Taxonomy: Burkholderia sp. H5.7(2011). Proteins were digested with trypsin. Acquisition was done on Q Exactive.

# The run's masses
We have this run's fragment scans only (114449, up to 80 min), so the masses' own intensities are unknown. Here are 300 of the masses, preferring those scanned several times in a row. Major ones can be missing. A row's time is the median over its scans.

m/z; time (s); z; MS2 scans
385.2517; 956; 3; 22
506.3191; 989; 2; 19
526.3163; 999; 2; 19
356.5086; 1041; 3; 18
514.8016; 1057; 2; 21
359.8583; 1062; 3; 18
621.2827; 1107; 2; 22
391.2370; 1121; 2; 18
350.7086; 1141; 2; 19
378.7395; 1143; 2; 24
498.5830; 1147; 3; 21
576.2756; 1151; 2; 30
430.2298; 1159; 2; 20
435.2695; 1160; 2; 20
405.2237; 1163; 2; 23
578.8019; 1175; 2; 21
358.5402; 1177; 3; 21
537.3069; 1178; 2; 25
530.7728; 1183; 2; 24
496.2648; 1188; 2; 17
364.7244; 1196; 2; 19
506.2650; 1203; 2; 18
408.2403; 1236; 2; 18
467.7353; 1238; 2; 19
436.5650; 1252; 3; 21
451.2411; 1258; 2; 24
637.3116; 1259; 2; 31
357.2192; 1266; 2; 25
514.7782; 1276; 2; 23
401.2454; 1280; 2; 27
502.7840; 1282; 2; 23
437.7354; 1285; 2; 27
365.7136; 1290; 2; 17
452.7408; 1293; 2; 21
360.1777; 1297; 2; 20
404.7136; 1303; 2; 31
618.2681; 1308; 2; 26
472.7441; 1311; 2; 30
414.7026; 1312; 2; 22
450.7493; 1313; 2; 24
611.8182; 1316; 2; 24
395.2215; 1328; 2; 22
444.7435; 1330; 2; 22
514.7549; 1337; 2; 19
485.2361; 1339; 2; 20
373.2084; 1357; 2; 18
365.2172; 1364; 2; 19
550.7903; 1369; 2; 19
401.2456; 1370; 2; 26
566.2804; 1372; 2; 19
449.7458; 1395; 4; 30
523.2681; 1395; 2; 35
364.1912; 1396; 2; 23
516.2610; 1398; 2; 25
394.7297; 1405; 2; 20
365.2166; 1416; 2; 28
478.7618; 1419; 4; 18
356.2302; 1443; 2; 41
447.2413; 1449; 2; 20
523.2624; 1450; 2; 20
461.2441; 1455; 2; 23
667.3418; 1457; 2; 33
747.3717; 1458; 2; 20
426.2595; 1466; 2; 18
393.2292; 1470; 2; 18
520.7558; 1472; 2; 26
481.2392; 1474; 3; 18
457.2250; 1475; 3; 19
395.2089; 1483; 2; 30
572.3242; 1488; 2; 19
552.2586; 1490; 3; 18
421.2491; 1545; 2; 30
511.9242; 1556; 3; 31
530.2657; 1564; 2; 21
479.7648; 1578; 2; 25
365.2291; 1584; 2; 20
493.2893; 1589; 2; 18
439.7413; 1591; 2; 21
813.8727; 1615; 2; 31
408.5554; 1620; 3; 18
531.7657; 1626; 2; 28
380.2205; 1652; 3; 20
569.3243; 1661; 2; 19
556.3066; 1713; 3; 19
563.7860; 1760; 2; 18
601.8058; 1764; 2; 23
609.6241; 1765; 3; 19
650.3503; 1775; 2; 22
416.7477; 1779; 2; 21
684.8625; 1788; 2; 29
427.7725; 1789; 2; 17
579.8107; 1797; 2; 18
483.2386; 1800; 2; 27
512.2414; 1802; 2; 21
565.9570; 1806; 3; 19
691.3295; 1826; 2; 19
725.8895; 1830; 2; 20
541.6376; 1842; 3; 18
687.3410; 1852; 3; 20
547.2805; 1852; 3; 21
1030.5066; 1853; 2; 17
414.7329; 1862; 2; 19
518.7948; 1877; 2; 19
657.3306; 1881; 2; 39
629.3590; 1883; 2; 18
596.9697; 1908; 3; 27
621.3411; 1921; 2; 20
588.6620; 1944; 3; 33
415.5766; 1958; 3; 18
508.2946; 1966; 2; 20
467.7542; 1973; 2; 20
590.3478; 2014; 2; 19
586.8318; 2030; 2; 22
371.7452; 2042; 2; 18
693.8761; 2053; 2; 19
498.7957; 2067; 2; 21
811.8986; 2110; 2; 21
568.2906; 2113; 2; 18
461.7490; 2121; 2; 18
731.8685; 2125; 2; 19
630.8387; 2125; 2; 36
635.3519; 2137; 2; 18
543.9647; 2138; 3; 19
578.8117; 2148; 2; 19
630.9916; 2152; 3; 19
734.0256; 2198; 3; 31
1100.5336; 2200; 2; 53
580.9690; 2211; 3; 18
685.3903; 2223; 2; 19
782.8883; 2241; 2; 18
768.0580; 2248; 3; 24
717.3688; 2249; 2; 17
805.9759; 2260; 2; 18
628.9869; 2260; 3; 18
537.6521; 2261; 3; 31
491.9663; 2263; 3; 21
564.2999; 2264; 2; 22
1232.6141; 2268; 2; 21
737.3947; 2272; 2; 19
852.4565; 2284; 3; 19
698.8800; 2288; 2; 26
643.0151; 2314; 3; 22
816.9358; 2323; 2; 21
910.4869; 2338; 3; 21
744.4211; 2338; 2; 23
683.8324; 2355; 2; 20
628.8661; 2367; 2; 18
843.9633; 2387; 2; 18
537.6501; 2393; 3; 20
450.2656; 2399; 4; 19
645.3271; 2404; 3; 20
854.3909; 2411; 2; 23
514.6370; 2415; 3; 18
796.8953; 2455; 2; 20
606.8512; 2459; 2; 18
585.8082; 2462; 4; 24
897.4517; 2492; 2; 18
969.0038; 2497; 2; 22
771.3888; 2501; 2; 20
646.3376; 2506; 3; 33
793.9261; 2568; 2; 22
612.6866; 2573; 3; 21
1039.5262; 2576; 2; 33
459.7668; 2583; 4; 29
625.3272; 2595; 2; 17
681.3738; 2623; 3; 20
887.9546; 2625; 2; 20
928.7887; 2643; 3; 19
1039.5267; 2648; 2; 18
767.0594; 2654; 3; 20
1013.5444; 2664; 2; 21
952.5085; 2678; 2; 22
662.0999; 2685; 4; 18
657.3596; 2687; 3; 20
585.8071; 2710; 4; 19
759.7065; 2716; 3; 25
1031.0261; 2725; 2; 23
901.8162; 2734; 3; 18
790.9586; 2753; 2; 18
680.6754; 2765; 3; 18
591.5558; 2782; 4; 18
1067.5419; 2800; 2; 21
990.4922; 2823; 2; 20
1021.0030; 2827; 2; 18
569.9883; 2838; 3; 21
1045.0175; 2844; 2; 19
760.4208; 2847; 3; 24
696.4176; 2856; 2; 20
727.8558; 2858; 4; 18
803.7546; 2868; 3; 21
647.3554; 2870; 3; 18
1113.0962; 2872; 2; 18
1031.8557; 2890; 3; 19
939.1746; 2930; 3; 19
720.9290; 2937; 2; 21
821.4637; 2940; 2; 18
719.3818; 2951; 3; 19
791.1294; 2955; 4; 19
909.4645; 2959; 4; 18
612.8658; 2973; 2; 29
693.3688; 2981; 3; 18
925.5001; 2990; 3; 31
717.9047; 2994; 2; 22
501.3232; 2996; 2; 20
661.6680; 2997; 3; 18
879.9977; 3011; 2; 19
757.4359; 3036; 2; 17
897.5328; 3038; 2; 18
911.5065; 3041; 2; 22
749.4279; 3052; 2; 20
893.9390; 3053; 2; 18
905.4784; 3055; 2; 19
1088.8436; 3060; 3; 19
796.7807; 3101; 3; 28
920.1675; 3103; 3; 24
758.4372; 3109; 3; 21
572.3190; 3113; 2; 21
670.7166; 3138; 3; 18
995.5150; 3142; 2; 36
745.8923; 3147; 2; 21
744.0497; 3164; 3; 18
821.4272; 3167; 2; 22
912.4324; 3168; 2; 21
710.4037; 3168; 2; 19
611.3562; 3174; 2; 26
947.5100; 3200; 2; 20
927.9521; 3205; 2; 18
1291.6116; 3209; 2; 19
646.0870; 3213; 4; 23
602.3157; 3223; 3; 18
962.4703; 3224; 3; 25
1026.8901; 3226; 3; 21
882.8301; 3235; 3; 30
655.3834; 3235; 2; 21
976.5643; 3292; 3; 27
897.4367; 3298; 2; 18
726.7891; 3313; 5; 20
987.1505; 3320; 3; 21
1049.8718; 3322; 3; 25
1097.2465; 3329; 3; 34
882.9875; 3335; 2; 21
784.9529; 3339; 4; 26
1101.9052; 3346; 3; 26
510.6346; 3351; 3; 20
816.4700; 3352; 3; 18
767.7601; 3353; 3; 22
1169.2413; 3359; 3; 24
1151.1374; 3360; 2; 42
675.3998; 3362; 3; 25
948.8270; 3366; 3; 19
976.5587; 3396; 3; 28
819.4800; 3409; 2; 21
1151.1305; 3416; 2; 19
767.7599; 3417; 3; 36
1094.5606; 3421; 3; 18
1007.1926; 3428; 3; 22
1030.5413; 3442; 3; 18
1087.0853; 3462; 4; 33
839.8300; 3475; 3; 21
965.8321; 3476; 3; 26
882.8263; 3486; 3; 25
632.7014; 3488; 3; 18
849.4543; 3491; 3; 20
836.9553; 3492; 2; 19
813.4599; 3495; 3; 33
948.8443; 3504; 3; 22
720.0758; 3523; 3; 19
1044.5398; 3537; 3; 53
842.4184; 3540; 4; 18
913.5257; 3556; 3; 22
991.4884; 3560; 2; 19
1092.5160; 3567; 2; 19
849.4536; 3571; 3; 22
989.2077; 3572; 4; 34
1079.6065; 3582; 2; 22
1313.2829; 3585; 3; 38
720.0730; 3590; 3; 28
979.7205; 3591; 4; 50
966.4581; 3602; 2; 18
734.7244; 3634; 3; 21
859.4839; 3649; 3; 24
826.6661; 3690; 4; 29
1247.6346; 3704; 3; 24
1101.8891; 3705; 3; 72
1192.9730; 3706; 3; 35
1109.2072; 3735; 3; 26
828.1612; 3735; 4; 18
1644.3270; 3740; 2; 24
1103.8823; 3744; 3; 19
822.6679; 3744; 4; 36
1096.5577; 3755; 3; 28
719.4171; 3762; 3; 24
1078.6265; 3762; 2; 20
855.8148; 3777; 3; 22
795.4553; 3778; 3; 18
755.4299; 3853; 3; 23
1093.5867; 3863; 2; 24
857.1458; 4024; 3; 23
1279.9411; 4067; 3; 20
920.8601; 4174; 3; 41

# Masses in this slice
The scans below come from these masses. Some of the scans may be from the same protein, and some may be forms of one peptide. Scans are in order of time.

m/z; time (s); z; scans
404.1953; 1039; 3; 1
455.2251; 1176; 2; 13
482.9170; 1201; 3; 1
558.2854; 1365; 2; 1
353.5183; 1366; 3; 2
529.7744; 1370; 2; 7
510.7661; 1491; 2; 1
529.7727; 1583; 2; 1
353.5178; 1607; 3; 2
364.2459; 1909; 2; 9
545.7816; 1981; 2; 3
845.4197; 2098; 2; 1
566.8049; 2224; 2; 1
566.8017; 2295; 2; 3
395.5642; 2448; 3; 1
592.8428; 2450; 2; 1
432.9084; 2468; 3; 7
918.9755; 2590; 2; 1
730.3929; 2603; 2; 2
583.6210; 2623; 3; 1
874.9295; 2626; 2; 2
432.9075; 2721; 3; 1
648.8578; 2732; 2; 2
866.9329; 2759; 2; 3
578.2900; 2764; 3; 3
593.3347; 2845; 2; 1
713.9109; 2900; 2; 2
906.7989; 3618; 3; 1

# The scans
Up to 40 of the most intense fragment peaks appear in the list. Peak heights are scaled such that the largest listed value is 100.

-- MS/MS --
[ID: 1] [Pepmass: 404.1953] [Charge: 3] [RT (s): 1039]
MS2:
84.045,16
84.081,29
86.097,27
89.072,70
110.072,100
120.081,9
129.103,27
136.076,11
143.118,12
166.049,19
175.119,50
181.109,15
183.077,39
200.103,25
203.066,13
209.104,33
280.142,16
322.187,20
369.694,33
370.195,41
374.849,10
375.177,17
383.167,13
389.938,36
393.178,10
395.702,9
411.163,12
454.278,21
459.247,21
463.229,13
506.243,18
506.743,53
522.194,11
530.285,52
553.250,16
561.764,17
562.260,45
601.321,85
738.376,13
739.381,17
Top hit: AQSDAHAAHFR - 99%
Source protein: Glutamate--cysteine ligase (gshA, A0AB73G0V8, Burkholderia ubonensis)
Annotated peaks: 175.119 -> y1, 322.187 -> y2, 459.247 -> y3, 530.285 -> y4, 601.321 -> y5, 738.376 -> y6, 369.694 -> y6^2, 506.243 -> y9^2, 200.103 -> b2, 561.764 -> y10-17^2, 183.077 -> b2-17, 181.109 -> AH-28 internal, 203.066 -> SD internal, 209.104 -> AH internal, 280.142 -> AHA internal, 411.163 -> SDAH internal, 84.045 -> immonium Q-17, 110.072 -> immonium H, 120.081 -> immonium F

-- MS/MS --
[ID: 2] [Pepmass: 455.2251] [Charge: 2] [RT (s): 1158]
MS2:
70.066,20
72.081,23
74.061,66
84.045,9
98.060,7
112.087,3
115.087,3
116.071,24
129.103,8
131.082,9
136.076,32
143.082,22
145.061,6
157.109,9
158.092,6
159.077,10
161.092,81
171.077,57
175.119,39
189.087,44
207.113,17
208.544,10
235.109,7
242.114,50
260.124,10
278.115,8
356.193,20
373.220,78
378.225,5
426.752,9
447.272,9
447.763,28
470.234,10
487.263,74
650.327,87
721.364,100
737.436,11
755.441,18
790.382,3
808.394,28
Top hit: TSAYNPTR - 99%
Source protein: a variant or close relative of Malate synthase G (glcB, A0A108ESP9, Burkholderia ubonensis)
Annotated peaks: 175.119 -> y1, 373.220 -> y3, 487.263 -> y4, 650.327 -> y5, 721.364 -> y6, 808.394 -> y7, 189.087 -> b2, 260.124 -> b3, 157.109 -> y1-18, 158.092 -> y1-17, 356.193 -> y3-17, 470.234 -> y4-17, 790.382 -> y7-18, 171.077 -> b2-18, 242.114 -> b3-18, 74.061 -> a1, 161.092 -> a2, 131.082 -> SA-28 internal, 159.077 -> SA internal, 207.113 -> AY-28 internal, 235.109 -> AY internal, 278.115 -> YN internal, 70.066 -> immonium P, 112.087 -> immonium R-17, 136.076 -> immonium Y

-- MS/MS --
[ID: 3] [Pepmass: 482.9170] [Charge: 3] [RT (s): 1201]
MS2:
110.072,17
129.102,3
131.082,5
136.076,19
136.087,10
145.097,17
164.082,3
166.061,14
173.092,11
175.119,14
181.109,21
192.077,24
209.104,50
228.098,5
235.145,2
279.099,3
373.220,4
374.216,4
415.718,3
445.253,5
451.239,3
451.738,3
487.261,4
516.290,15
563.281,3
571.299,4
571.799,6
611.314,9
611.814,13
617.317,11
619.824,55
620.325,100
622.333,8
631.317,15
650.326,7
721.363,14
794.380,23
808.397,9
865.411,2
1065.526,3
Top hit: AHPGPVRDHAAYR - 90%
Source protein: Malate synthase G (glcB, A0A108ESP9, Burkholderia ubonensis)
Annotated peaks: 175.119 -> y1, 617.317 -> y5, 571.299 -> y10^2, 619.824 -> y11^2, 209.104 -> b2, 415.718 -> b8^2, 611.314 -> y11-17^2, 181.109 -> a2, 622.333 -> PGPVRD internal, 110.072 -> immonium H, 136.076 -> immonium Y, 571.799 -> y10^2 M+1, 611.814 -> y11-17^2 M+1

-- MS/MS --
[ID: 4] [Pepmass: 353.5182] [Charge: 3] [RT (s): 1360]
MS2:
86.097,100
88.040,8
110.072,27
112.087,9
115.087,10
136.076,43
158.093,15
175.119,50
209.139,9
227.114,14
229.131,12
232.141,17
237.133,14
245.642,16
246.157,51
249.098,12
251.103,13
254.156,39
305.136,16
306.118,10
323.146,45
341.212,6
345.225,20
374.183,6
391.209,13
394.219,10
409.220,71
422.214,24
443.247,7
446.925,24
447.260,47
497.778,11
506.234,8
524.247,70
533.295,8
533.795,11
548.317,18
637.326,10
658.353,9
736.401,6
Top hit: GQHVIDYAR - 99%
Source protein: a variant or close relative of Malate synthase G (glcB, A0A108ESP9, Burkholderia ubonensis)
Annotated peaks: 175.119 -> y1, 246.157 -> y2, 409.220 -> y3, 524.247 -> y4, 637.326 -> y5, 736.401 -> y6, 323.146 -> b3, 422.214 -> b4, 229.131 -> y2-17, 391.209 -> y3-18, 506.234 -> y4-18, 305.136 -> b3-18, 306.118 -> b3-17, 158.093 -> a2, 394.219 -> a4, 209.139 -> HV-28 internal, 237.133 -> HV internal, 86.097 -> immonium L/I, 88.040 -> immonium D, 110.072 -> immonium H, 112.087 -> immonium R-17, 136.076 -> immonium Y

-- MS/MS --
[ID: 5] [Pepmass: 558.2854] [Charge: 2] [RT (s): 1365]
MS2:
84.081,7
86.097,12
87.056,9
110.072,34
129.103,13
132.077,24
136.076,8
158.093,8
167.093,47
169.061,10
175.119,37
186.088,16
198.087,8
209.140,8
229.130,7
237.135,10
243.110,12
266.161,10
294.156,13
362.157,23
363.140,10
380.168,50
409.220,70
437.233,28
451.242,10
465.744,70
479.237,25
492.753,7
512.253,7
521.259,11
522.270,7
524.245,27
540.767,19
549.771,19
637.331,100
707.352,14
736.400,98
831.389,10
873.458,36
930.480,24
Compared with scan 4, the neutral mass is about 57.02 Da heavier. Shared peaks include scan 4's y1, y3, y4, y5 and y6. Moved by the same mass: scan 4's b3 to 380.168, b4 to 479.237.
Top hit: GQH[Carbamidomethyl]VIDYAR - 70%; else [Carbamidomethyl]-GQHVIDYAR - 5%
The peaks do not settle the modification site.
Source protein: a variant or close relative of Malate synthase G (glcB, A0A108ESP9, Burkholderia ubonensis), if the peptide is right
Annotated peaks for the first candidate: 175.119 -> y1, 409.220 -> y3, 524.245 -> y4, 637.331 -> y5, 736.400 -> y6, 930.480 -> y7, 465.744 -> y7^2, 186.088 -> b2, 380.168 -> b3, 479.237 -> b4, 707.352 -> b6, 229.130 -> y2-17, 521.259 -> y8-17^2, 169.061 -> b2-17, 362.157 -> b3-18, 363.140 -> b3-17, 158.093 -> a2, 451.242 -> a4, 549.771 -> parent-17^2, 266.161 -> H[Carbamidomethyl]V-28 internal, 294.156 -> H[Carbamidomethyl]V internal, 522.270 -> H[Carbamidomethyl]VID internal, 86.097 -> immonium L/I, 110.072 -> immonium H, 136.076 -> immonium Y

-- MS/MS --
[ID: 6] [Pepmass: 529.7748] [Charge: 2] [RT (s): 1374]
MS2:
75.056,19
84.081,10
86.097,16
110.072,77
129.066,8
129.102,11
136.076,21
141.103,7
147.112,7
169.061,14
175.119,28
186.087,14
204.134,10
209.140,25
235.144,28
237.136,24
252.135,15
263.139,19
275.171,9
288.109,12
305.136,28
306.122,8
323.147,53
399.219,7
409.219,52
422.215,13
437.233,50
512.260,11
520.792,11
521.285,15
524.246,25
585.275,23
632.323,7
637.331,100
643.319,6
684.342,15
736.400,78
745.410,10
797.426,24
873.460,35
Same neutral mass as scan 4, in a different charge state and at about the same time. Recurring here: scan 4's b3, b4, y1, y3, y4, y5 and y6.
Top hit: GQHVIDYAR - 99%
Source protein: a variant or close relative of Malate synthase G (glcB, A0A108ESP9, Burkholderia ubonensis)
Annotated peaks: 175.119 -> y1, 409.219 -> y3, 524.246 -> y4, 637.331 -> y5, 736.400 -> y6, 873.460 -> y7, 437.233 -> y7^2, 186.087 -> b2, 323.147 -> b3, 422.215 -> b4, 169.061 -> b2-17, 305.136 -> b3-18, 306.122 -> b3-17, 209.140 -> HV-28 internal, 237.136 -> HV internal, 86.097 -> immonium L/I, 110.072 -> immonium H, 136.076 -> immonium Y

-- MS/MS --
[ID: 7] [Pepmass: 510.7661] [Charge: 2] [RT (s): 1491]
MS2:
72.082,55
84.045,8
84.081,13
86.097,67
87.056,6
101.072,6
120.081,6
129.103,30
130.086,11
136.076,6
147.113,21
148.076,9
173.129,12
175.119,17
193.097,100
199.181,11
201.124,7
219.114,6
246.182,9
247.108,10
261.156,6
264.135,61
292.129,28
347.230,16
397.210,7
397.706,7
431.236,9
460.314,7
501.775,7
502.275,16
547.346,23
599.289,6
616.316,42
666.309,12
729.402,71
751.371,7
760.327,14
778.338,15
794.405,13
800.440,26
Top hit: [Carbamidomethyl]-YALNAANAR - 85%
Source protein: Malate synthase G (glcB, A0A108ESP9, Burkholderia ubonensis)
Annotated peaks: 175.119 -> y1, 431.236 -> y4, 502.275 -> y5, 616.316 -> y6, 729.402 -> y7, 800.440 -> y8, 292.129 -> b2, 599.289 -> y6-17, 193.097 -> a1, 264.135 -> a2, 86.097 -> immonium L/I, 87.056 -> immonium N, 136.076 -> immonium Y

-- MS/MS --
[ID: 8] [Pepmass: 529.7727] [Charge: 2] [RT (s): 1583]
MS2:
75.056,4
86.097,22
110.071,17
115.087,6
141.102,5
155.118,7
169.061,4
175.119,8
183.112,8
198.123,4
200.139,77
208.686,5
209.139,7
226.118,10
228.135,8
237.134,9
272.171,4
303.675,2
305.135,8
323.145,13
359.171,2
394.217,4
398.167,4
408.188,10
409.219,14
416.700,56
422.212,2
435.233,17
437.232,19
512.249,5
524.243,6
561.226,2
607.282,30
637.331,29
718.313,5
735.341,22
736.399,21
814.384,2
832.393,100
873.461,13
Same neutral mass as scan 4, at another charge, but 4 min later. Recurring here: scan 4's b3, b4, y1, y3, y4, y5 and y6.
Top hit: GQHVIDYAR - 99%
Source protein: a variant or close relative of Malate synthase G (glcB, A0A108ESP9, Burkholderia ubonensis)
Annotated peaks: 175.119 -> y1, 409.219 -> y3, 524.243 -> y4, 637.331 -> y5, 736.399 -> y6, 873.461 -> y7, 437.232 -> y7^2, 323.145 -> b3, 422.212 -> b4, 169.061 -> b2-17, 305.135 -> b3-18, 394.217 -> a4, 86.097 -> immonium L/I, 110.071 -> immonium H

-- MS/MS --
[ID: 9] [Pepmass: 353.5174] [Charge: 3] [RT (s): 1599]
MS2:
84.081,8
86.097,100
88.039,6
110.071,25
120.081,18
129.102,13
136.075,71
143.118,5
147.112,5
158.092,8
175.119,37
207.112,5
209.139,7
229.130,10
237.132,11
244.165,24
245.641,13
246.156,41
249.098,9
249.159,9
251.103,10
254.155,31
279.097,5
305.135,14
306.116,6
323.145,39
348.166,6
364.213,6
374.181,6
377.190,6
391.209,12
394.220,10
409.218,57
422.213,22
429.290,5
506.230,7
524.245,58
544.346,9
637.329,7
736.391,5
The same neutral mass as scan 8, at another charge and at about the same time. Recurring here: that scan's b3, b4, y1, y3, y4, y5 and y6.
Top hit: GQHVIDYAR - 99%
Source protein: a variant or close relative of Malate synthase G (glcB, A0A108ESP9, Burkholderia ubonensis)
Annotated peaks: 175.119 -> y1, 246.156 -> y2, 409.218 -> y3, 524.245 -> y4, 637.329 -> y5, 736.391 -> y6, 323.145 -> b3, 422.213 -> b4, 229.130 -> y2-17, 391.209 -> y3-18, 506.230 -> y4-18, 305.135 -> b3-18, 306.116 -> b3-17, 158.092 -> a2, 394.220 -> a4, 209.139 -> HV-28 internal, 237.132 -> HV internal, 251.103 -> DY-28 internal, 279.097 -> DY internal, 86.097 -> immonium L/I, 88.039 -> immonium D, 110.071 -> immonium H, 136.075 -> immonium Y

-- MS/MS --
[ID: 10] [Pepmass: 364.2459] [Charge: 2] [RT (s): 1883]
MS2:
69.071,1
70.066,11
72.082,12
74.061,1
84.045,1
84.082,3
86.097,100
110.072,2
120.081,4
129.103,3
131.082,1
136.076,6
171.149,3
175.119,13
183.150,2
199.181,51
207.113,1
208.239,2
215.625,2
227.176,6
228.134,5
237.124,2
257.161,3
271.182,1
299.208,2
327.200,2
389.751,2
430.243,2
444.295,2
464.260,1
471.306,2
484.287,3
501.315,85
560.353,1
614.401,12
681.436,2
Top hit: LIGGLVR - 95%
Source protein: Toluene ABC transporter ATP-binding protein (VL15_35310, A0A0J5W6U5, Burkholderia cepacia)
Annotated peaks: 175.119 -> y1, 444.295 -> y4, 501.315 -> y5, 614.401 -> y6, 227.176 -> b2, 257.161 -> y2-17, 484.287 -> y5-17, 199.181 -> a2, 228.134 -> IGG internal, 72.082 -> immonium V, 86.097 -> immonium L/I

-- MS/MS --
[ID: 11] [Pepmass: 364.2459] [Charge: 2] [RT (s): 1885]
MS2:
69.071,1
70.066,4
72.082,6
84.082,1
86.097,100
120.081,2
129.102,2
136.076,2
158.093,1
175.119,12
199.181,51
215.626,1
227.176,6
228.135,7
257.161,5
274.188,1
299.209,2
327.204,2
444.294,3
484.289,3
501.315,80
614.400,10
Same precursor as scan 10 and at about the same time. Shared peaks include that scan's b2, y1, y4, y5 and y6.
Top hit: LIGGLVR - 99%
Source protein: Toluene ABC transporter ATP-binding protein (VL15_35310, A0A0J5W6U5, Burkholderia cepacia)
Annotated peaks: 175.119 -> y1, 274.188 -> y2, 444.294 -> y4, 501.315 -> y5, 614.400 -> y6, 227.176 -> b2, 158.093 -> y1-17, 257.161 -> y2-17, 484.289 -> y5-17, 199.181 -> a2, 228.135 -> IGG internal, 327.204 -> GGLV internal, 72.082 -> immonium V, 86.097 -> immonium L/I

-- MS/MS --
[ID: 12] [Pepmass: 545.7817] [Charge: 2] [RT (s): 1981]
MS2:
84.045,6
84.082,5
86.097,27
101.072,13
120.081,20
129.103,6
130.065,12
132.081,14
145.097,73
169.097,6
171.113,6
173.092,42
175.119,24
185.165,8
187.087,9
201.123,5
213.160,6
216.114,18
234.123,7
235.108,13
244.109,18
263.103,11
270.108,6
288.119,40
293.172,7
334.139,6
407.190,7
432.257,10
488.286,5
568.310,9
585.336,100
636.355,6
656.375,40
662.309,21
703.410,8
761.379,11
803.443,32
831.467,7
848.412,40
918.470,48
Top hit: TADFAPALER - 99%
Source protein: Thiamine pyrophosphate-binding protein (WL73_06900, A0A107GBP0, Burkholderia ubonensis)
Annotated peaks: 175.119 -> y1, 488.286 -> y4, 585.336 -> y5, 293.172 -> y5^2, 656.375 -> y6, 803.443 -> y7, 918.470 -> y8, 173.092 -> b2, 288.119 -> b3, 568.310 -> y5-17, 270.108 -> b3-18, 145.097 -> a2, 169.097 -> AP internal, 235.108 -> DF-28 internal, 263.103 -> DF internal, 334.139 -> ADF internal, 84.045 -> immonium E-18, 86.097 -> immonium L/I, 120.081 -> immonium F

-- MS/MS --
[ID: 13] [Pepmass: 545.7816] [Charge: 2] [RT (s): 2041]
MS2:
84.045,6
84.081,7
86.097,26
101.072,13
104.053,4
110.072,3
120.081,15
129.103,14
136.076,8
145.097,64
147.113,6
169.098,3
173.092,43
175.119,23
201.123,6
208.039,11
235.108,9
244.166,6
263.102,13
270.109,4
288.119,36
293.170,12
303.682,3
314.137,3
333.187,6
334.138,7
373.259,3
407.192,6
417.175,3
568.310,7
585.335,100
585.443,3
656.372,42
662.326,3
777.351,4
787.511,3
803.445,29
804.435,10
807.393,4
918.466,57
The same precursor as scan 12. The peaks in common include that scan's b2, b3, y1, y5, y5^2, y6, y7 and y8.
Top hit: TADFAPALER - 99%
Source protein: Thiamine pyrophosphate-binding protein (WL73_06900, A0A107GBP0, Burkholderia ubonensis)
Annotated peaks: 175.119 -> y1, 585.335 -> y5, 293.170 -> y5^2, 656.372 -> y6, 803.445 -> y7, 918.466 -> y8, 173.092 -> b2, 288.119 -> b3, 568.310 -> y5-17, 270.109 -> b3-18, 417.175 -> b4-18, 145.097 -> a2, 169.098 -> AP internal, 235.108 -> DF-28 internal, 263.102 -> DF internal, 334.138 -> ADF internal, 84.045 -> immonium E-18, 86.097 -> immonium L/I, 120.081 -> immonium F

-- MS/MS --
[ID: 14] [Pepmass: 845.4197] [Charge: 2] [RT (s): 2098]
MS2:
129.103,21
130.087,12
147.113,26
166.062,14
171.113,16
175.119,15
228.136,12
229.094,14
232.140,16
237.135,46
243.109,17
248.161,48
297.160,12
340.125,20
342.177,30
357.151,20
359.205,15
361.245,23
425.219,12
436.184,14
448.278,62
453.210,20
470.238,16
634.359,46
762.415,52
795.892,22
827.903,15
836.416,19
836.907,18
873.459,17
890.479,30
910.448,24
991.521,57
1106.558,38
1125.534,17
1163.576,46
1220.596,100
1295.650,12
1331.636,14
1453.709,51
Top hit: VHGTGLTNPDFAAYAR - 90%
Source protein: Thiamine pyrophosphate-binding protein (WL73_06900, A0A107GBP0, Burkholderia ubonensis)
Annotated peaks: 175.119 -> y1, 910.448 -> y8, 1125.534 -> y10, 1295.650 -> y12, 1453.709 -> y14, 795.892 -> y15^2, 237.135 -> b2, 836.416 -> parent-18^2, 836.907 -> parent-17^2
Probably co-isolated: IGGNQGGNTQGAWSLTK, charge 2, m/z 844.92; its peaks: 147.113 -> y1, 171.113 -> b2, 228.136 -> b3, 248.161 -> y2, 342.177 -> b4, 361.245 -> y3, 448.278 -> y4, 470.238 -> b5, 634.359 -> y5, 762.415 -> y7, 890.479 -> y8, 991.521 -> y9

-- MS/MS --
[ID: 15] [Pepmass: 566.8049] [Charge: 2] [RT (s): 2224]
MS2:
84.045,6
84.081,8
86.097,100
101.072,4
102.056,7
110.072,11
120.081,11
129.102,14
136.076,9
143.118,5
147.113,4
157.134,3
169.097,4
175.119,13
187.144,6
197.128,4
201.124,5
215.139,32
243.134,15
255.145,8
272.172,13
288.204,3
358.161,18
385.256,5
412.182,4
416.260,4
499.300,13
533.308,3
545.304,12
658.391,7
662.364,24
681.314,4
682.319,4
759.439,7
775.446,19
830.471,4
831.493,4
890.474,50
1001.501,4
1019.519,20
Top hit: IEDLYNLPR - 99%
Source protein: a variant or close relative of Malate synthase G (glcB, A0A108ESP9, Burkholderia ubonensis)
Annotated peaks: 175.119 -> y1, 272.172 -> y2, 385.256 -> y3, 499.300 -> y4, 662.364 -> y5, 775.446 -> y6, 890.474 -> y7, 1019.519 -> y8, 243.134 -> b2, 358.161 -> b3, 255.145 -> y2-17, 1001.501 -> y8-18, 215.139 -> a2, 84.045 -> immonium E-18, 86.097 -> immonium L/I, 102.056 -> immonium E, 136.076 -> immonium Y

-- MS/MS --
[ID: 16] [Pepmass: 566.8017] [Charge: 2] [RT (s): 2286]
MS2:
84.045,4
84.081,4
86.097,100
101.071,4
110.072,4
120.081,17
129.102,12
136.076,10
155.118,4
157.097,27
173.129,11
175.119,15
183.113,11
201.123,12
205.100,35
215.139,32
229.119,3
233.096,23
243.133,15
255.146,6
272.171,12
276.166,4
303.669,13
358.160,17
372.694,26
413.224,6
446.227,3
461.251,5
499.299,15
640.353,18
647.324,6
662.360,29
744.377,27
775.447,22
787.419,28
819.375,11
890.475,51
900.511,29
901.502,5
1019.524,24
Same precursor as scan 15. Recurring here: scan 15's b3, y1, y2, y4, y5, y6, y7 and y8.
Top hit: IEDLYNLPR - 99%
Source protein: a variant or close relative of Malate synthase G (glcB, A0A108ESP9, Burkholderia ubonensis)
Annotated peaks: 175.119 -> y1, 272.171 -> y2, 499.299 -> y4, 662.360 -> y5, 775.447 -> y6, 890.475 -> y7, 1019.524 -> y8, 243.133 -> b2, 358.160 -> b3, 255.146 -> y2-17, 215.139 -> a2, 201.123 -> DL-28 internal, 229.119 -> DL internal, 84.045 -> immonium E-18, 86.097 -> immonium L/I, 136.076 -> immonium Y

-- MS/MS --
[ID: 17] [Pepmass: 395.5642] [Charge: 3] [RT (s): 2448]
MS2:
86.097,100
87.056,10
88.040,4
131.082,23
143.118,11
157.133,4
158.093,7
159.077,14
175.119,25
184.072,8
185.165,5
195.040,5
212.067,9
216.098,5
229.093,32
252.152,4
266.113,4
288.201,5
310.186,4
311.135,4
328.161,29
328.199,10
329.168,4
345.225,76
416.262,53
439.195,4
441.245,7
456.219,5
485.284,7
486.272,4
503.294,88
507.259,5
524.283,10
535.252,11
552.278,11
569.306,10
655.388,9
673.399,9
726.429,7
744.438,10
Top hit: NNVLAGLSAGLR - 99%
Source protein: a variant or close relative of Malate synthase G (glcB, A0A108ESP9, Burkholderia ubonensis)
Annotated peaks: 175.119 -> y1, 288.201 -> y2, 345.225 -> y3, 416.262 -> y4, 503.294 -> y5, 252.152 -> y5^2, 673.399 -> y7, 744.438 -> y8, 229.093 -> b2, 328.161 -> b3, 441.245 -> b4, 569.306 -> b6, 158.093 -> y1-17, 328.199 -> y3-17, 485.284 -> y5-18, 486.272 -> y5-17, 655.388 -> y7-18, 726.429 -> y8-18, 212.067 -> b2-17, 311.135 -> b3-17, 552.278 -> b6-17, 87.056 -> a1, 131.082 -> SA-28 internal, 159.077 -> SA internal, 216.098 -> SAG internal, 86.097 -> immonium L/I

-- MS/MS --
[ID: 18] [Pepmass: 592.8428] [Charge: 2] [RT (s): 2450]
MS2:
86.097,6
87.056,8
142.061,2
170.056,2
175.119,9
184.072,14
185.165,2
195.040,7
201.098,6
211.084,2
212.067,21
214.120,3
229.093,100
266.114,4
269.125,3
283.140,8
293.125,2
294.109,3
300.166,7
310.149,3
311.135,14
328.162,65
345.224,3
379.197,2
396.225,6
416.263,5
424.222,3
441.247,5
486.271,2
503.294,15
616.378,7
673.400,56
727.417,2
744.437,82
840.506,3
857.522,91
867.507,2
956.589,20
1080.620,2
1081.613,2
Same neutral mass as scan 17, at another charge and at about the same time. Shared peaks include that scan's b3, b4, y1, y3, y4, y5, y7 and y8.
Top hit: NNVLAGLSAGLR - 99%
Source protein: a variant or close relative of Malate synthase G (glcB, A0A108ESP9, Burkholderia ubonensis)
Annotated peaks: 175.119 -> y1, 345.224 -> y3, 416.263 -> y4, 503.294 -> y5, 616.378 -> y6, 673.400 -> y7, 744.437 -> y8, 857.522 -> y9, 956.589 -> y10, 229.093 -> b2, 328.162 -> b3, 441.247 -> b4, 486.271 -> y5-17, 727.417 -> y8-17, 211.084 -> b2-18, 212.067 -> b2-17, 310.149 -> b3-18, 311.135 -> b3-17, 424.222 -> b4-17, 87.056 -> a1, 201.098 -> a2, 300.166 -> a3, 214.120 -> NV internal, 86.097 -> immonium L/I

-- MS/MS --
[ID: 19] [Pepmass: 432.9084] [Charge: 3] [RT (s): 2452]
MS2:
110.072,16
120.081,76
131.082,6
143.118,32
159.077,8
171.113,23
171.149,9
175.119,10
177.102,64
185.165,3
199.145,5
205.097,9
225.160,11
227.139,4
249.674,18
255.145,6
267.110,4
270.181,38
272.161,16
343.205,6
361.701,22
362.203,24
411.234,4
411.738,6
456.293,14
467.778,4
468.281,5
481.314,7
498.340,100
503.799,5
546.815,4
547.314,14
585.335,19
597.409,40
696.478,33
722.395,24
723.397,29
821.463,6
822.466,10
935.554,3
Top hit: no reliable match

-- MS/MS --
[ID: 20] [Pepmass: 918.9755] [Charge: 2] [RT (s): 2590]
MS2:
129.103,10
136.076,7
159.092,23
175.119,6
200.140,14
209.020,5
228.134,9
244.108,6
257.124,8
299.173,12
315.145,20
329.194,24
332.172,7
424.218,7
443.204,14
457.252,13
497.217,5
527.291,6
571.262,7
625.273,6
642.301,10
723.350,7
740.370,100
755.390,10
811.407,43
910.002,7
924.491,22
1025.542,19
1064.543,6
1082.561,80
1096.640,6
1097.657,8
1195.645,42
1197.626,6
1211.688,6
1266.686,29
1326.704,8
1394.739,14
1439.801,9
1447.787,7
Top hit: AGWQQALGTLAPGEQPGR - 99%
Source protein: DUF2875 domain-containing protein (WL73_10875, A0A119M9B6, Burkholderia ubonensis)
Annotated peaks: 175.119 -> y1, 329.194 -> y3, 457.252 -> y4, 740.370 -> y7, 811.407 -> y8, 924.491 -> y9, 1025.542 -> y10, 1082.561 -> y11, 1195.645 -> y12, 1266.686 -> y13, 1394.739 -> y14, 315.145 -> b3, 443.204 -> b4, 571.262 -> b5, 642.301 -> b6, 755.390 -> b7, 723.350 -> y7-17, 1064.543 -> y11-18, 625.273 -> b6-17, 244.108 -> GW internal, 257.124 -> QQ internal, 159.092 -> immonium W

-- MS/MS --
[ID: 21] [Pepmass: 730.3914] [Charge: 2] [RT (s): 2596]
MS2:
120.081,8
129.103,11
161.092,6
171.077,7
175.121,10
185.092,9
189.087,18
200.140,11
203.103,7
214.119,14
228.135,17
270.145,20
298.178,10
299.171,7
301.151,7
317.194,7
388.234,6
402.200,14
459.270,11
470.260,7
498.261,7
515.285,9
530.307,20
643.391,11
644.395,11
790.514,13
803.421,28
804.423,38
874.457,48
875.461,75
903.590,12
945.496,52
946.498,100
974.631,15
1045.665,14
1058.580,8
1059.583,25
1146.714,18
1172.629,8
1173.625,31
Top hit: TSVNLAAC[Carbamidomethyl]IAAAAAR - 99%
Source protein: a variant or close relative of Malate synthase G (glcB, A0A108ESP9, Burkholderia ubonensis)
Annotated peaks: 175.121 -> y1, 317.194 -> y3, 388.234 -> y4, 459.270 -> y5, 530.307 -> y6, 643.391 -> y7, 803.421 -> y8, 874.457 -> y9, 945.496 -> y10, 1058.580 -> y11, 1172.629 -> y12, 189.087 -> b2, 402.200 -> b4, 515.285 -> b5, 171.077 -> b2-18, 270.145 -> b3-18, 498.261 -> b5-17, 161.092 -> a2, 214.119 -> AAA internal, 299.171 -> NLA internal, 301.151 -> SVN internal

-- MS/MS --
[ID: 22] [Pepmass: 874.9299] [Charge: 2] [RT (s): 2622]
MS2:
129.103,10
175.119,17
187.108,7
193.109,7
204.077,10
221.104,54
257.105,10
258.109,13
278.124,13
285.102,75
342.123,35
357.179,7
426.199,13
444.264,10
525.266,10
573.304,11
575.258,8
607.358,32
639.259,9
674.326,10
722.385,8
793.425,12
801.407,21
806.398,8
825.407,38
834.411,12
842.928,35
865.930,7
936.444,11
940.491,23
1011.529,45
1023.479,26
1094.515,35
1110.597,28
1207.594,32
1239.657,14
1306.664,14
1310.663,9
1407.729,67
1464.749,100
Top hit: M[Oxidation]HGPAEVAFADTLFAR - 99%
Source protein: a variant or close relative of Malate synthase G (glcB, A0A108ESP9, Burkholderia ubonensis)
Annotated peaks: 175.119 -> y1, 607.358 -> y5, 722.385 -> y6, 793.425 -> y7, 940.491 -> y8, 1011.529 -> y9, 1110.597 -> y10, 1407.729 -> y13, 1464.749 -> y14, 801.407 -> y15^2, 285.102 -> b2, 342.123 -> b3, 639.259 -> b6, 221.104 -> b2-64, 278.124 -> b3-64, 575.258 -> b6-64, 674.326 -> b7-64, 257.105 -> a2, 842.928 -> parent-64^2, 865.930 -> parent-18^2
Probably co-isolated: SVAGEVIASTFDEPATR, charge 2, m/z 875.44; its peaks: 187.108 -> b2, 573.304 -> y5, 936.444 -> y8, 1023.479 -> y9, 1094.515 -> y10, 1207.594 -> y11, 1306.664 -> y12

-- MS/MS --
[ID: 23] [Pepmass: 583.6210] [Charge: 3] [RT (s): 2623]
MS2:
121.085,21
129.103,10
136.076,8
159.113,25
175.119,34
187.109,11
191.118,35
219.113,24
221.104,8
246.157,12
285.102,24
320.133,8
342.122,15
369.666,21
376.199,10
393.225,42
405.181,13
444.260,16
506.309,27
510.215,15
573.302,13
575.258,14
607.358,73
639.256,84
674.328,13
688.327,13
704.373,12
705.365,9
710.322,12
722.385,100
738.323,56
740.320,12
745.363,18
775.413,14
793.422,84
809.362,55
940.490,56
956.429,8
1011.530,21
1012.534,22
The same neutral mass as scan 22, in a different charge state and at about the same time. Shared peaks include that scan's b3, b6, y1, y5, y6, y7, y8 and y9.
Top hit: M[Oxidation]HGPAEVAFADTLFAR - 99%
Source protein: a variant or close relative of Malate synthase G (glcB, A0A108ESP9, Burkholderia ubonensis)
Annotated peaks: 175.119 -> y1, 246.157 -> y2, 393.225 -> y3, 506.309 -> y4, 607.358 -> y5, 722.385 -> y6, 793.422 -> y7, 940.490 -> y8, 1011.530 -> y9, 704.373 -> y13^2, 285.102 -> b2, 342.122 -> b3, 510.215 -> b5, 639.256 -> b6, 320.133 -> b6^2, 738.323 -> b7, 369.666 -> b7^2, 809.362 -> b8, 405.181 -> b8^2, 956.429 -> b9, 376.199 -> y3-17, 705.365 -> y6-17, 775.413 -> y7-18, 221.104 -> b2-64, 575.258 -> b6-64, 674.328 -> b7-64, 745.363 -> b8-64, 191.118 -> AF-28 internal, 219.113 -> AF internal, 1012.534 -> y9 M+1

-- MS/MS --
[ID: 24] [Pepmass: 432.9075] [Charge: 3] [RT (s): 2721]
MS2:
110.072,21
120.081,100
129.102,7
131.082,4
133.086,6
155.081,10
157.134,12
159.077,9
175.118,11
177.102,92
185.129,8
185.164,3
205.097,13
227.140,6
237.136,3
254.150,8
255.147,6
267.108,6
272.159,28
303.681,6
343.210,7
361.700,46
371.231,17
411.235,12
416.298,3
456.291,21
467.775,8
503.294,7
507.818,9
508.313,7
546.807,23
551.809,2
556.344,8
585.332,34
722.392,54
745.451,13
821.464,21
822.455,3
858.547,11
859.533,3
Top hit: no peptide assigned

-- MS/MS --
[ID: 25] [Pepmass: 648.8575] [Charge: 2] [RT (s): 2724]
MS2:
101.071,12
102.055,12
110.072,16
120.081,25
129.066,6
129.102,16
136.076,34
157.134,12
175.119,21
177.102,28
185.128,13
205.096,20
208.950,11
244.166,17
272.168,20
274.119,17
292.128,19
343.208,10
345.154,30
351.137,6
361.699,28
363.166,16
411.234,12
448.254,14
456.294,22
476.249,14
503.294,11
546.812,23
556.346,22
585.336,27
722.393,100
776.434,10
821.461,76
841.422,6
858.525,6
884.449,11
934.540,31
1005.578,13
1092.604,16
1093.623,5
Top hit: unidentified

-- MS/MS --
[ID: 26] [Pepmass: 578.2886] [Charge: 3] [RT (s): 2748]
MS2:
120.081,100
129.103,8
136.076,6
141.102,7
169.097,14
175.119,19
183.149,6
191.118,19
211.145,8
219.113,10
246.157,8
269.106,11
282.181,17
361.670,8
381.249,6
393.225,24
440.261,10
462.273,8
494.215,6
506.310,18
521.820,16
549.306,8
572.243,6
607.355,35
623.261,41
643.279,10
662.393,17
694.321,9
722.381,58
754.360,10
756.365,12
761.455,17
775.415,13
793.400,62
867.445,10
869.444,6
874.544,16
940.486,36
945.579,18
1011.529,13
Compared with scan 23, the neutral mass is about 16.00 Da lighter. The peaks in common include scan 23's y1, y2, y3, y4, y5, y6, y8 and y9. Shifted by that mass, divided by the ion's charge: that scan's b2 to 269.106, b5 to 494.215, b6 to 623.261, b7^2 to 361.670.
Top hit: MHGPAEVAFADTLFAR - 99%
Source protein: a variant or close relative of Malate synthase G (glcB, A0A108ESP9, Burkholderia ubonensis)
Annotated peaks: 175.119 -> y1, 246.157 -> y2, 393.225 -> y3, 506.310 -> y4, 607.355 -> y5, 722.381 -> y6, 940.486 -> y8, 1011.529 -> y9, 269.106 -> b2, 494.215 -> b5, 623.261 -> b6, 361.670 -> b7^2, 775.415 -> y7-18, 141.102 -> PA-28 internal, 169.097 -> PA internal, 191.118 -> AF-28 internal, 219.113 -> AF internal, 120.081 -> immonium F

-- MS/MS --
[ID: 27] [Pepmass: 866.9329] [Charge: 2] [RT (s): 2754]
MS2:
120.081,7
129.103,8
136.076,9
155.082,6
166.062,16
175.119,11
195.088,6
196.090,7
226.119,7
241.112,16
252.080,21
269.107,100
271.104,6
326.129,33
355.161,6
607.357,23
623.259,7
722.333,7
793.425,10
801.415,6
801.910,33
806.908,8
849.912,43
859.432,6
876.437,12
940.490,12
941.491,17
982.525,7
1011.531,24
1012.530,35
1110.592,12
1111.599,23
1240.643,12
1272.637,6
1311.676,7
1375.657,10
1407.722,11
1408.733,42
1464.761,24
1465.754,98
The same neutral mass as scan 26, in a different charge state and at about the same time. Recurring here: scan 26's b2, b6, y1, y5, y8 and y9.
Top hit: MHGPAEVAFADTLFAR - 99%
Source protein: a variant or close relative of Malate synthase G (glcB, A0A108ESP9, Burkholderia ubonensis)
Annotated peaks: 175.119 -> y1, 607.357 -> y5, 793.425 -> y7, 940.490 -> y8, 1011.531 -> y9, 1110.592 -> y10, 1407.722 -> y13, 1464.761 -> y14, 801.415 -> y15^2, 269.107 -> b2, 326.129 -> b3, 623.259 -> b6, 722.333 -> b7, 241.112 -> a2, 155.082 -> GP internal, 195.088 -> HG internal, 226.119 -> GPA internal, 355.161 -> GPAE internal, 120.081 -> immonium F

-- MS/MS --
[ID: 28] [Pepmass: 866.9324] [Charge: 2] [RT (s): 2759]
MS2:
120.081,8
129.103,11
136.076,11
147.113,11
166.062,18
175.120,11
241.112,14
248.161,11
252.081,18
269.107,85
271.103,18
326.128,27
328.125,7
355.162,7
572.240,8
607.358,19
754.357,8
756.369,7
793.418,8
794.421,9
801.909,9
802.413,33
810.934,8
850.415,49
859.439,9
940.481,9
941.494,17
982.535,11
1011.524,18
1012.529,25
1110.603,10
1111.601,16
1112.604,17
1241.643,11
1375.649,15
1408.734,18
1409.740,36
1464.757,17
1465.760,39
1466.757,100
Same precursor as scan 27 and at about the same time. The peaks in common include scan 27's b3, y1, y5, y7, y8, y9, y10 and y14.
Top hit: MHGPAEVAFADTLFAR - 99%
Source protein: a variant or close relative of Malate synthase G (glcB, A0A108ESP9, Burkholderia ubonensis)
Annotated peaks: 175.120 -> y1, 607.358 -> y5, 793.418 -> y7, 940.481 -> y8, 1011.524 -> y9, 1110.603 -> y10, 1464.757 -> y14, 269.107 -> b2, 326.128 -> b3, 241.112 -> a2, 355.162 -> GPAE internal, 120.081 -> immonium F

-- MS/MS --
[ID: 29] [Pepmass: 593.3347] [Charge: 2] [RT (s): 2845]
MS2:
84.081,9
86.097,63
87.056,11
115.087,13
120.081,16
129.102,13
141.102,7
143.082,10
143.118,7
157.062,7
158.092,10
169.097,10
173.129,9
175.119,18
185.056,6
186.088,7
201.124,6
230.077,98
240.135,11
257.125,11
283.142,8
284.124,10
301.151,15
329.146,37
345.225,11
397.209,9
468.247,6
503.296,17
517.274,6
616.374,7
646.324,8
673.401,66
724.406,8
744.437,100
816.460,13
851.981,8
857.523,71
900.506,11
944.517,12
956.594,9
Compared with scan 18, this peptide measures about 0.98 Da heavier. Recurring here: that scan's y1, y3, y5, y6, y7, y8, y9 and y10. Moved by the same mass: that scan's b2 to 230.077, b3 to 329.146.
Top hit: NN[Deamidated]VLAGLSAGLR - 60%; else N[Deamidated]NVLAGLSAGLR - 40%
The peaks do not settle the modification site.
Source protein: a variant or close relative of Malate synthase G (glcB, A0A108ESP9, Burkholderia ubonensis)
Annotated peaks for the first candidate: 175.119 -> y1, 345.225 -> y3, 503.296 -> y5, 616.374 -> y6, 673.401 -> y7, 744.437 -> y8, 857.523 -> y9, 956.594 -> y10, 230.077 -> b2, 329.146 -> b3, 158.092 -> y1-17, 87.056 -> a1, 301.151 -> a3, 173.129 -> LS-28 internal, 201.124 -> LS internal, 86.097 -> immonium L/I

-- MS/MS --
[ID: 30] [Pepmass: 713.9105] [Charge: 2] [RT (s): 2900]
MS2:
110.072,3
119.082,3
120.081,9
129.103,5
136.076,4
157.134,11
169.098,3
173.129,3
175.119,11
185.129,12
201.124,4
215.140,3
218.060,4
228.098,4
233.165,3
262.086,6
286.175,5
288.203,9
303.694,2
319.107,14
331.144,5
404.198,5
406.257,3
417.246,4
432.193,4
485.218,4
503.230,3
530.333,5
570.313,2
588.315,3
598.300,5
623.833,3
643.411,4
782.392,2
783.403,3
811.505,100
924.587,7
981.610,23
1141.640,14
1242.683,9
Top hit: ALTC[Carbamidomethyl]GLPALIEIR - 99%
Source protein: Thiamine pyrophosphate-binding protein (WL73_06900, A0A107GBP0, Burkholderia ubonensis)
Annotated peaks: 175.119 -> y1, 288.203 -> y2, 417.246 -> y3, 530.333 -> y4, 643.411 -> y5, 811.505 -> y7, 406.257 -> y7^2, 924.587 -> y8, 981.610 -> y9, 1141.640 -> y10, 1242.683 -> y11, 185.129 -> b2, 286.175 -> b3, 503.230 -> b5, 485.218 -> b5-18, 598.300 -> b6-18, 157.134 -> a2, 169.098 -> PA internal, 215.140 -> LT internal, 218.060 -> C[Carbamidomethyl]G internal, 262.086 -> TC[Carbamidomethyl] internal, 319.107 -> TC[Carbamidomethyl]G internal, 331.144 -> C[Carbamidomethyl]GL internal, 432.193 -> LTC[Carbamidomethyl]G internal

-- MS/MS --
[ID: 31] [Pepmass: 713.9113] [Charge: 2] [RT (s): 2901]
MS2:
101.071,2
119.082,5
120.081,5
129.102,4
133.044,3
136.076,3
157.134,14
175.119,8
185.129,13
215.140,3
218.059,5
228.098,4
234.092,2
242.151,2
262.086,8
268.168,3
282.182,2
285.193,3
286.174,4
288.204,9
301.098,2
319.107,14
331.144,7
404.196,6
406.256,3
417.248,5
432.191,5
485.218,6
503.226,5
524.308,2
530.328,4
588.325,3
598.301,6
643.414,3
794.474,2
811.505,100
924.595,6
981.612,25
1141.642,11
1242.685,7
The same precursor as scan 30 and at about the same time. Shared peaks include scan 30's y4, y5, y7, y7^2, y8, y9, y10 and y11.
Top hit: ALTC[Carbamidomethyl]GLPALIEIR - 99%
Source protein: Thiamine pyrophosphate-binding protein (WL73_06900, A0A107GBP0, Burkholderia ubonensis)
Annotated peaks: 175.119 -> y1, 288.204 -> y2, 417.248 -> y3, 530.328 -> y4, 643.414 -> y5, 811.505 -> y7, 406.256 -> y7^2, 924.595 -> y8, 981.612 -> y9, 1141.642 -> y10, 1242.685 -> y11, 185.129 -> b2, 286.174 -> b3, 503.226 -> b5, 794.474 -> y7-17, 268.168 -> b3-18, 485.218 -> b5-18, 598.301 -> b6-18, 157.134 -> a2, 215.140 -> LT internal, 218.059 -> C[Carbamidomethyl]G internal, 234.092 -> TC[Carbamidomethyl]-28 internal, 262.086 -> TC[Carbamidomethyl] internal, 282.182 -> LPA internal, 301.098 -> TC[Carbamidomethyl]G-18 internal, 319.107 -> TC[Carbamidomethyl]G internal, 331.144 -> C[Carbamidomethyl]GL internal, 432.191 -> LTC[Carbamidomethyl]G internal, 524.308 -> PALIE internal, 133.044 -> immonium C(cam)

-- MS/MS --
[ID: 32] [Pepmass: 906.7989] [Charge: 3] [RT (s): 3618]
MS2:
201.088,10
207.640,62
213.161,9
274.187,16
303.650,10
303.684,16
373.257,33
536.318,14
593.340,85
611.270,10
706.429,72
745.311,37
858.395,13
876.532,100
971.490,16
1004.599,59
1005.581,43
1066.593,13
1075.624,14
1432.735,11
Top hit: AAWSEAEILSEVENNAQGILGYVVR - 99%
Source protein: a variant or close relative of Malate synthase G (glcB, A0A108ESP9, Burkholderia ubonensis)
Annotated peaks: 274.187 -> y2, 373.257 -> y3, 536.318 -> y4, 593.340 -> y5, 706.429 -> y6, 876.532 -> y8, 1004.599 -> y9, 1075.624 -> y10, 1432.735 -> y13, 745.311 -> b7, 858.395 -> b8, 971.490 -> b9, 201.088 -> EA internal

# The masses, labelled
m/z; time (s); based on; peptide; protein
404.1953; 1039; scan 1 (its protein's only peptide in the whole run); AQSDAHAAHFR; gshA (rests on one peptide)
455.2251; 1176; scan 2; TSAYNPTR; a variant or close relative of glcB
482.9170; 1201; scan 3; AHPGPVRDHAAYR; glcB
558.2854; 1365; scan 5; GQH[Carbamidomethyl]VIDYAR (uncertain); a variant or close relative of glcB, if the peptide is right
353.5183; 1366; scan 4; GQHVIDYAR; a variant or close relative of glcB
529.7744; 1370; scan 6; GQHVIDYAR; a variant or close relative of glcB
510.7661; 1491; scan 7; [Carbamidomethyl]-YALNAANAR; glcB
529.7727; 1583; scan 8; GQHVIDYAR; a variant or close relative of glcB
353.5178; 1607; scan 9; GQHVIDYAR; a variant or close relative of glcB
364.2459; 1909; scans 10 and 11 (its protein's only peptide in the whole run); LIGGLVR; Toluene ABC transporter ATP-binding protein (A0A0J5W6U5) (rests on one peptide)
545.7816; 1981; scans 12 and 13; TADFAPALER; Thiamine pyrophosphate-binding protein (A0A107GBP0)
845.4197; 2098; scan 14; VHGTGLTNPDFAAYAR; Thiamine pyrophosphate-binding protein (A0A107GBP0)
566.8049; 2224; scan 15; IEDLYNLPR; a variant or close relative of glcB
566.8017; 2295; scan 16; IEDLYNLPR; a variant or close relative of glcB
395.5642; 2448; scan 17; NNVLAGLSAGLR; a variant or close relative of glcB
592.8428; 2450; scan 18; NNVLAGLSAGLR; a variant or close relative of glcB
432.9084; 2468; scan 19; no label; -
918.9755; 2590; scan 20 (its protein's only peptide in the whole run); AGWQQALGTLAPGEQPGR; DUF2875 domain-containing protein (A0A119M9B6) (rests on one peptide)
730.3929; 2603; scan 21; TSVNLAAC[Carbamidomethyl]IAAAAAR; a variant or close relative of glcB
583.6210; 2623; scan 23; M[Oxidation]HGPAEVAFADTLFAR; a variant or close relative of glcB
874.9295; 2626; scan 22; M[Oxidation]HGPAEVAFADTLFAR; a variant or close relative of glcB
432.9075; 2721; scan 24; no label; -
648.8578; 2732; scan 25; no label; -
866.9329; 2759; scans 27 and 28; MHGPAEVAFADTLFAR; a variant or close relative of glcB
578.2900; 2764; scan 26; MHGPAEVAFADTLFAR; a variant or close relative of glcB
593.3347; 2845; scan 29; NN[Deamidated]VLAGLSAGLR (site uncertain); a variant or close relative of glcB
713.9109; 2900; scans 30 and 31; ALTC[Carbamidomethyl]GLPALIEIR; Thiamine pyrophosphate-binding protein (A0A107GBP0)
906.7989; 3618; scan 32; AAWSEAEILSEVENNAQGILGYVVR; a variant or close relative of glcB

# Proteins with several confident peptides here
- Scans 2, 3, 4, 6, 7, 8, 9, 15, 16, 17, 18, 21, 22, 23, 26, 27, 28, 29 and 32: 9 peptides of Malate synthase G (glcB, A0A108ESP9, Burkholderia ubonensis) or of its close relatives. Scan 5 may belong here too.
- Scans 12, 13, 14, 30 and 31: 3 peptides of Thiamine pyrophosphate-binding protein (WL73_06900, A0A107GBP0, Burkholderia ubonensis). These scans cover residues 493-508 and 520-542 of its 567 residues.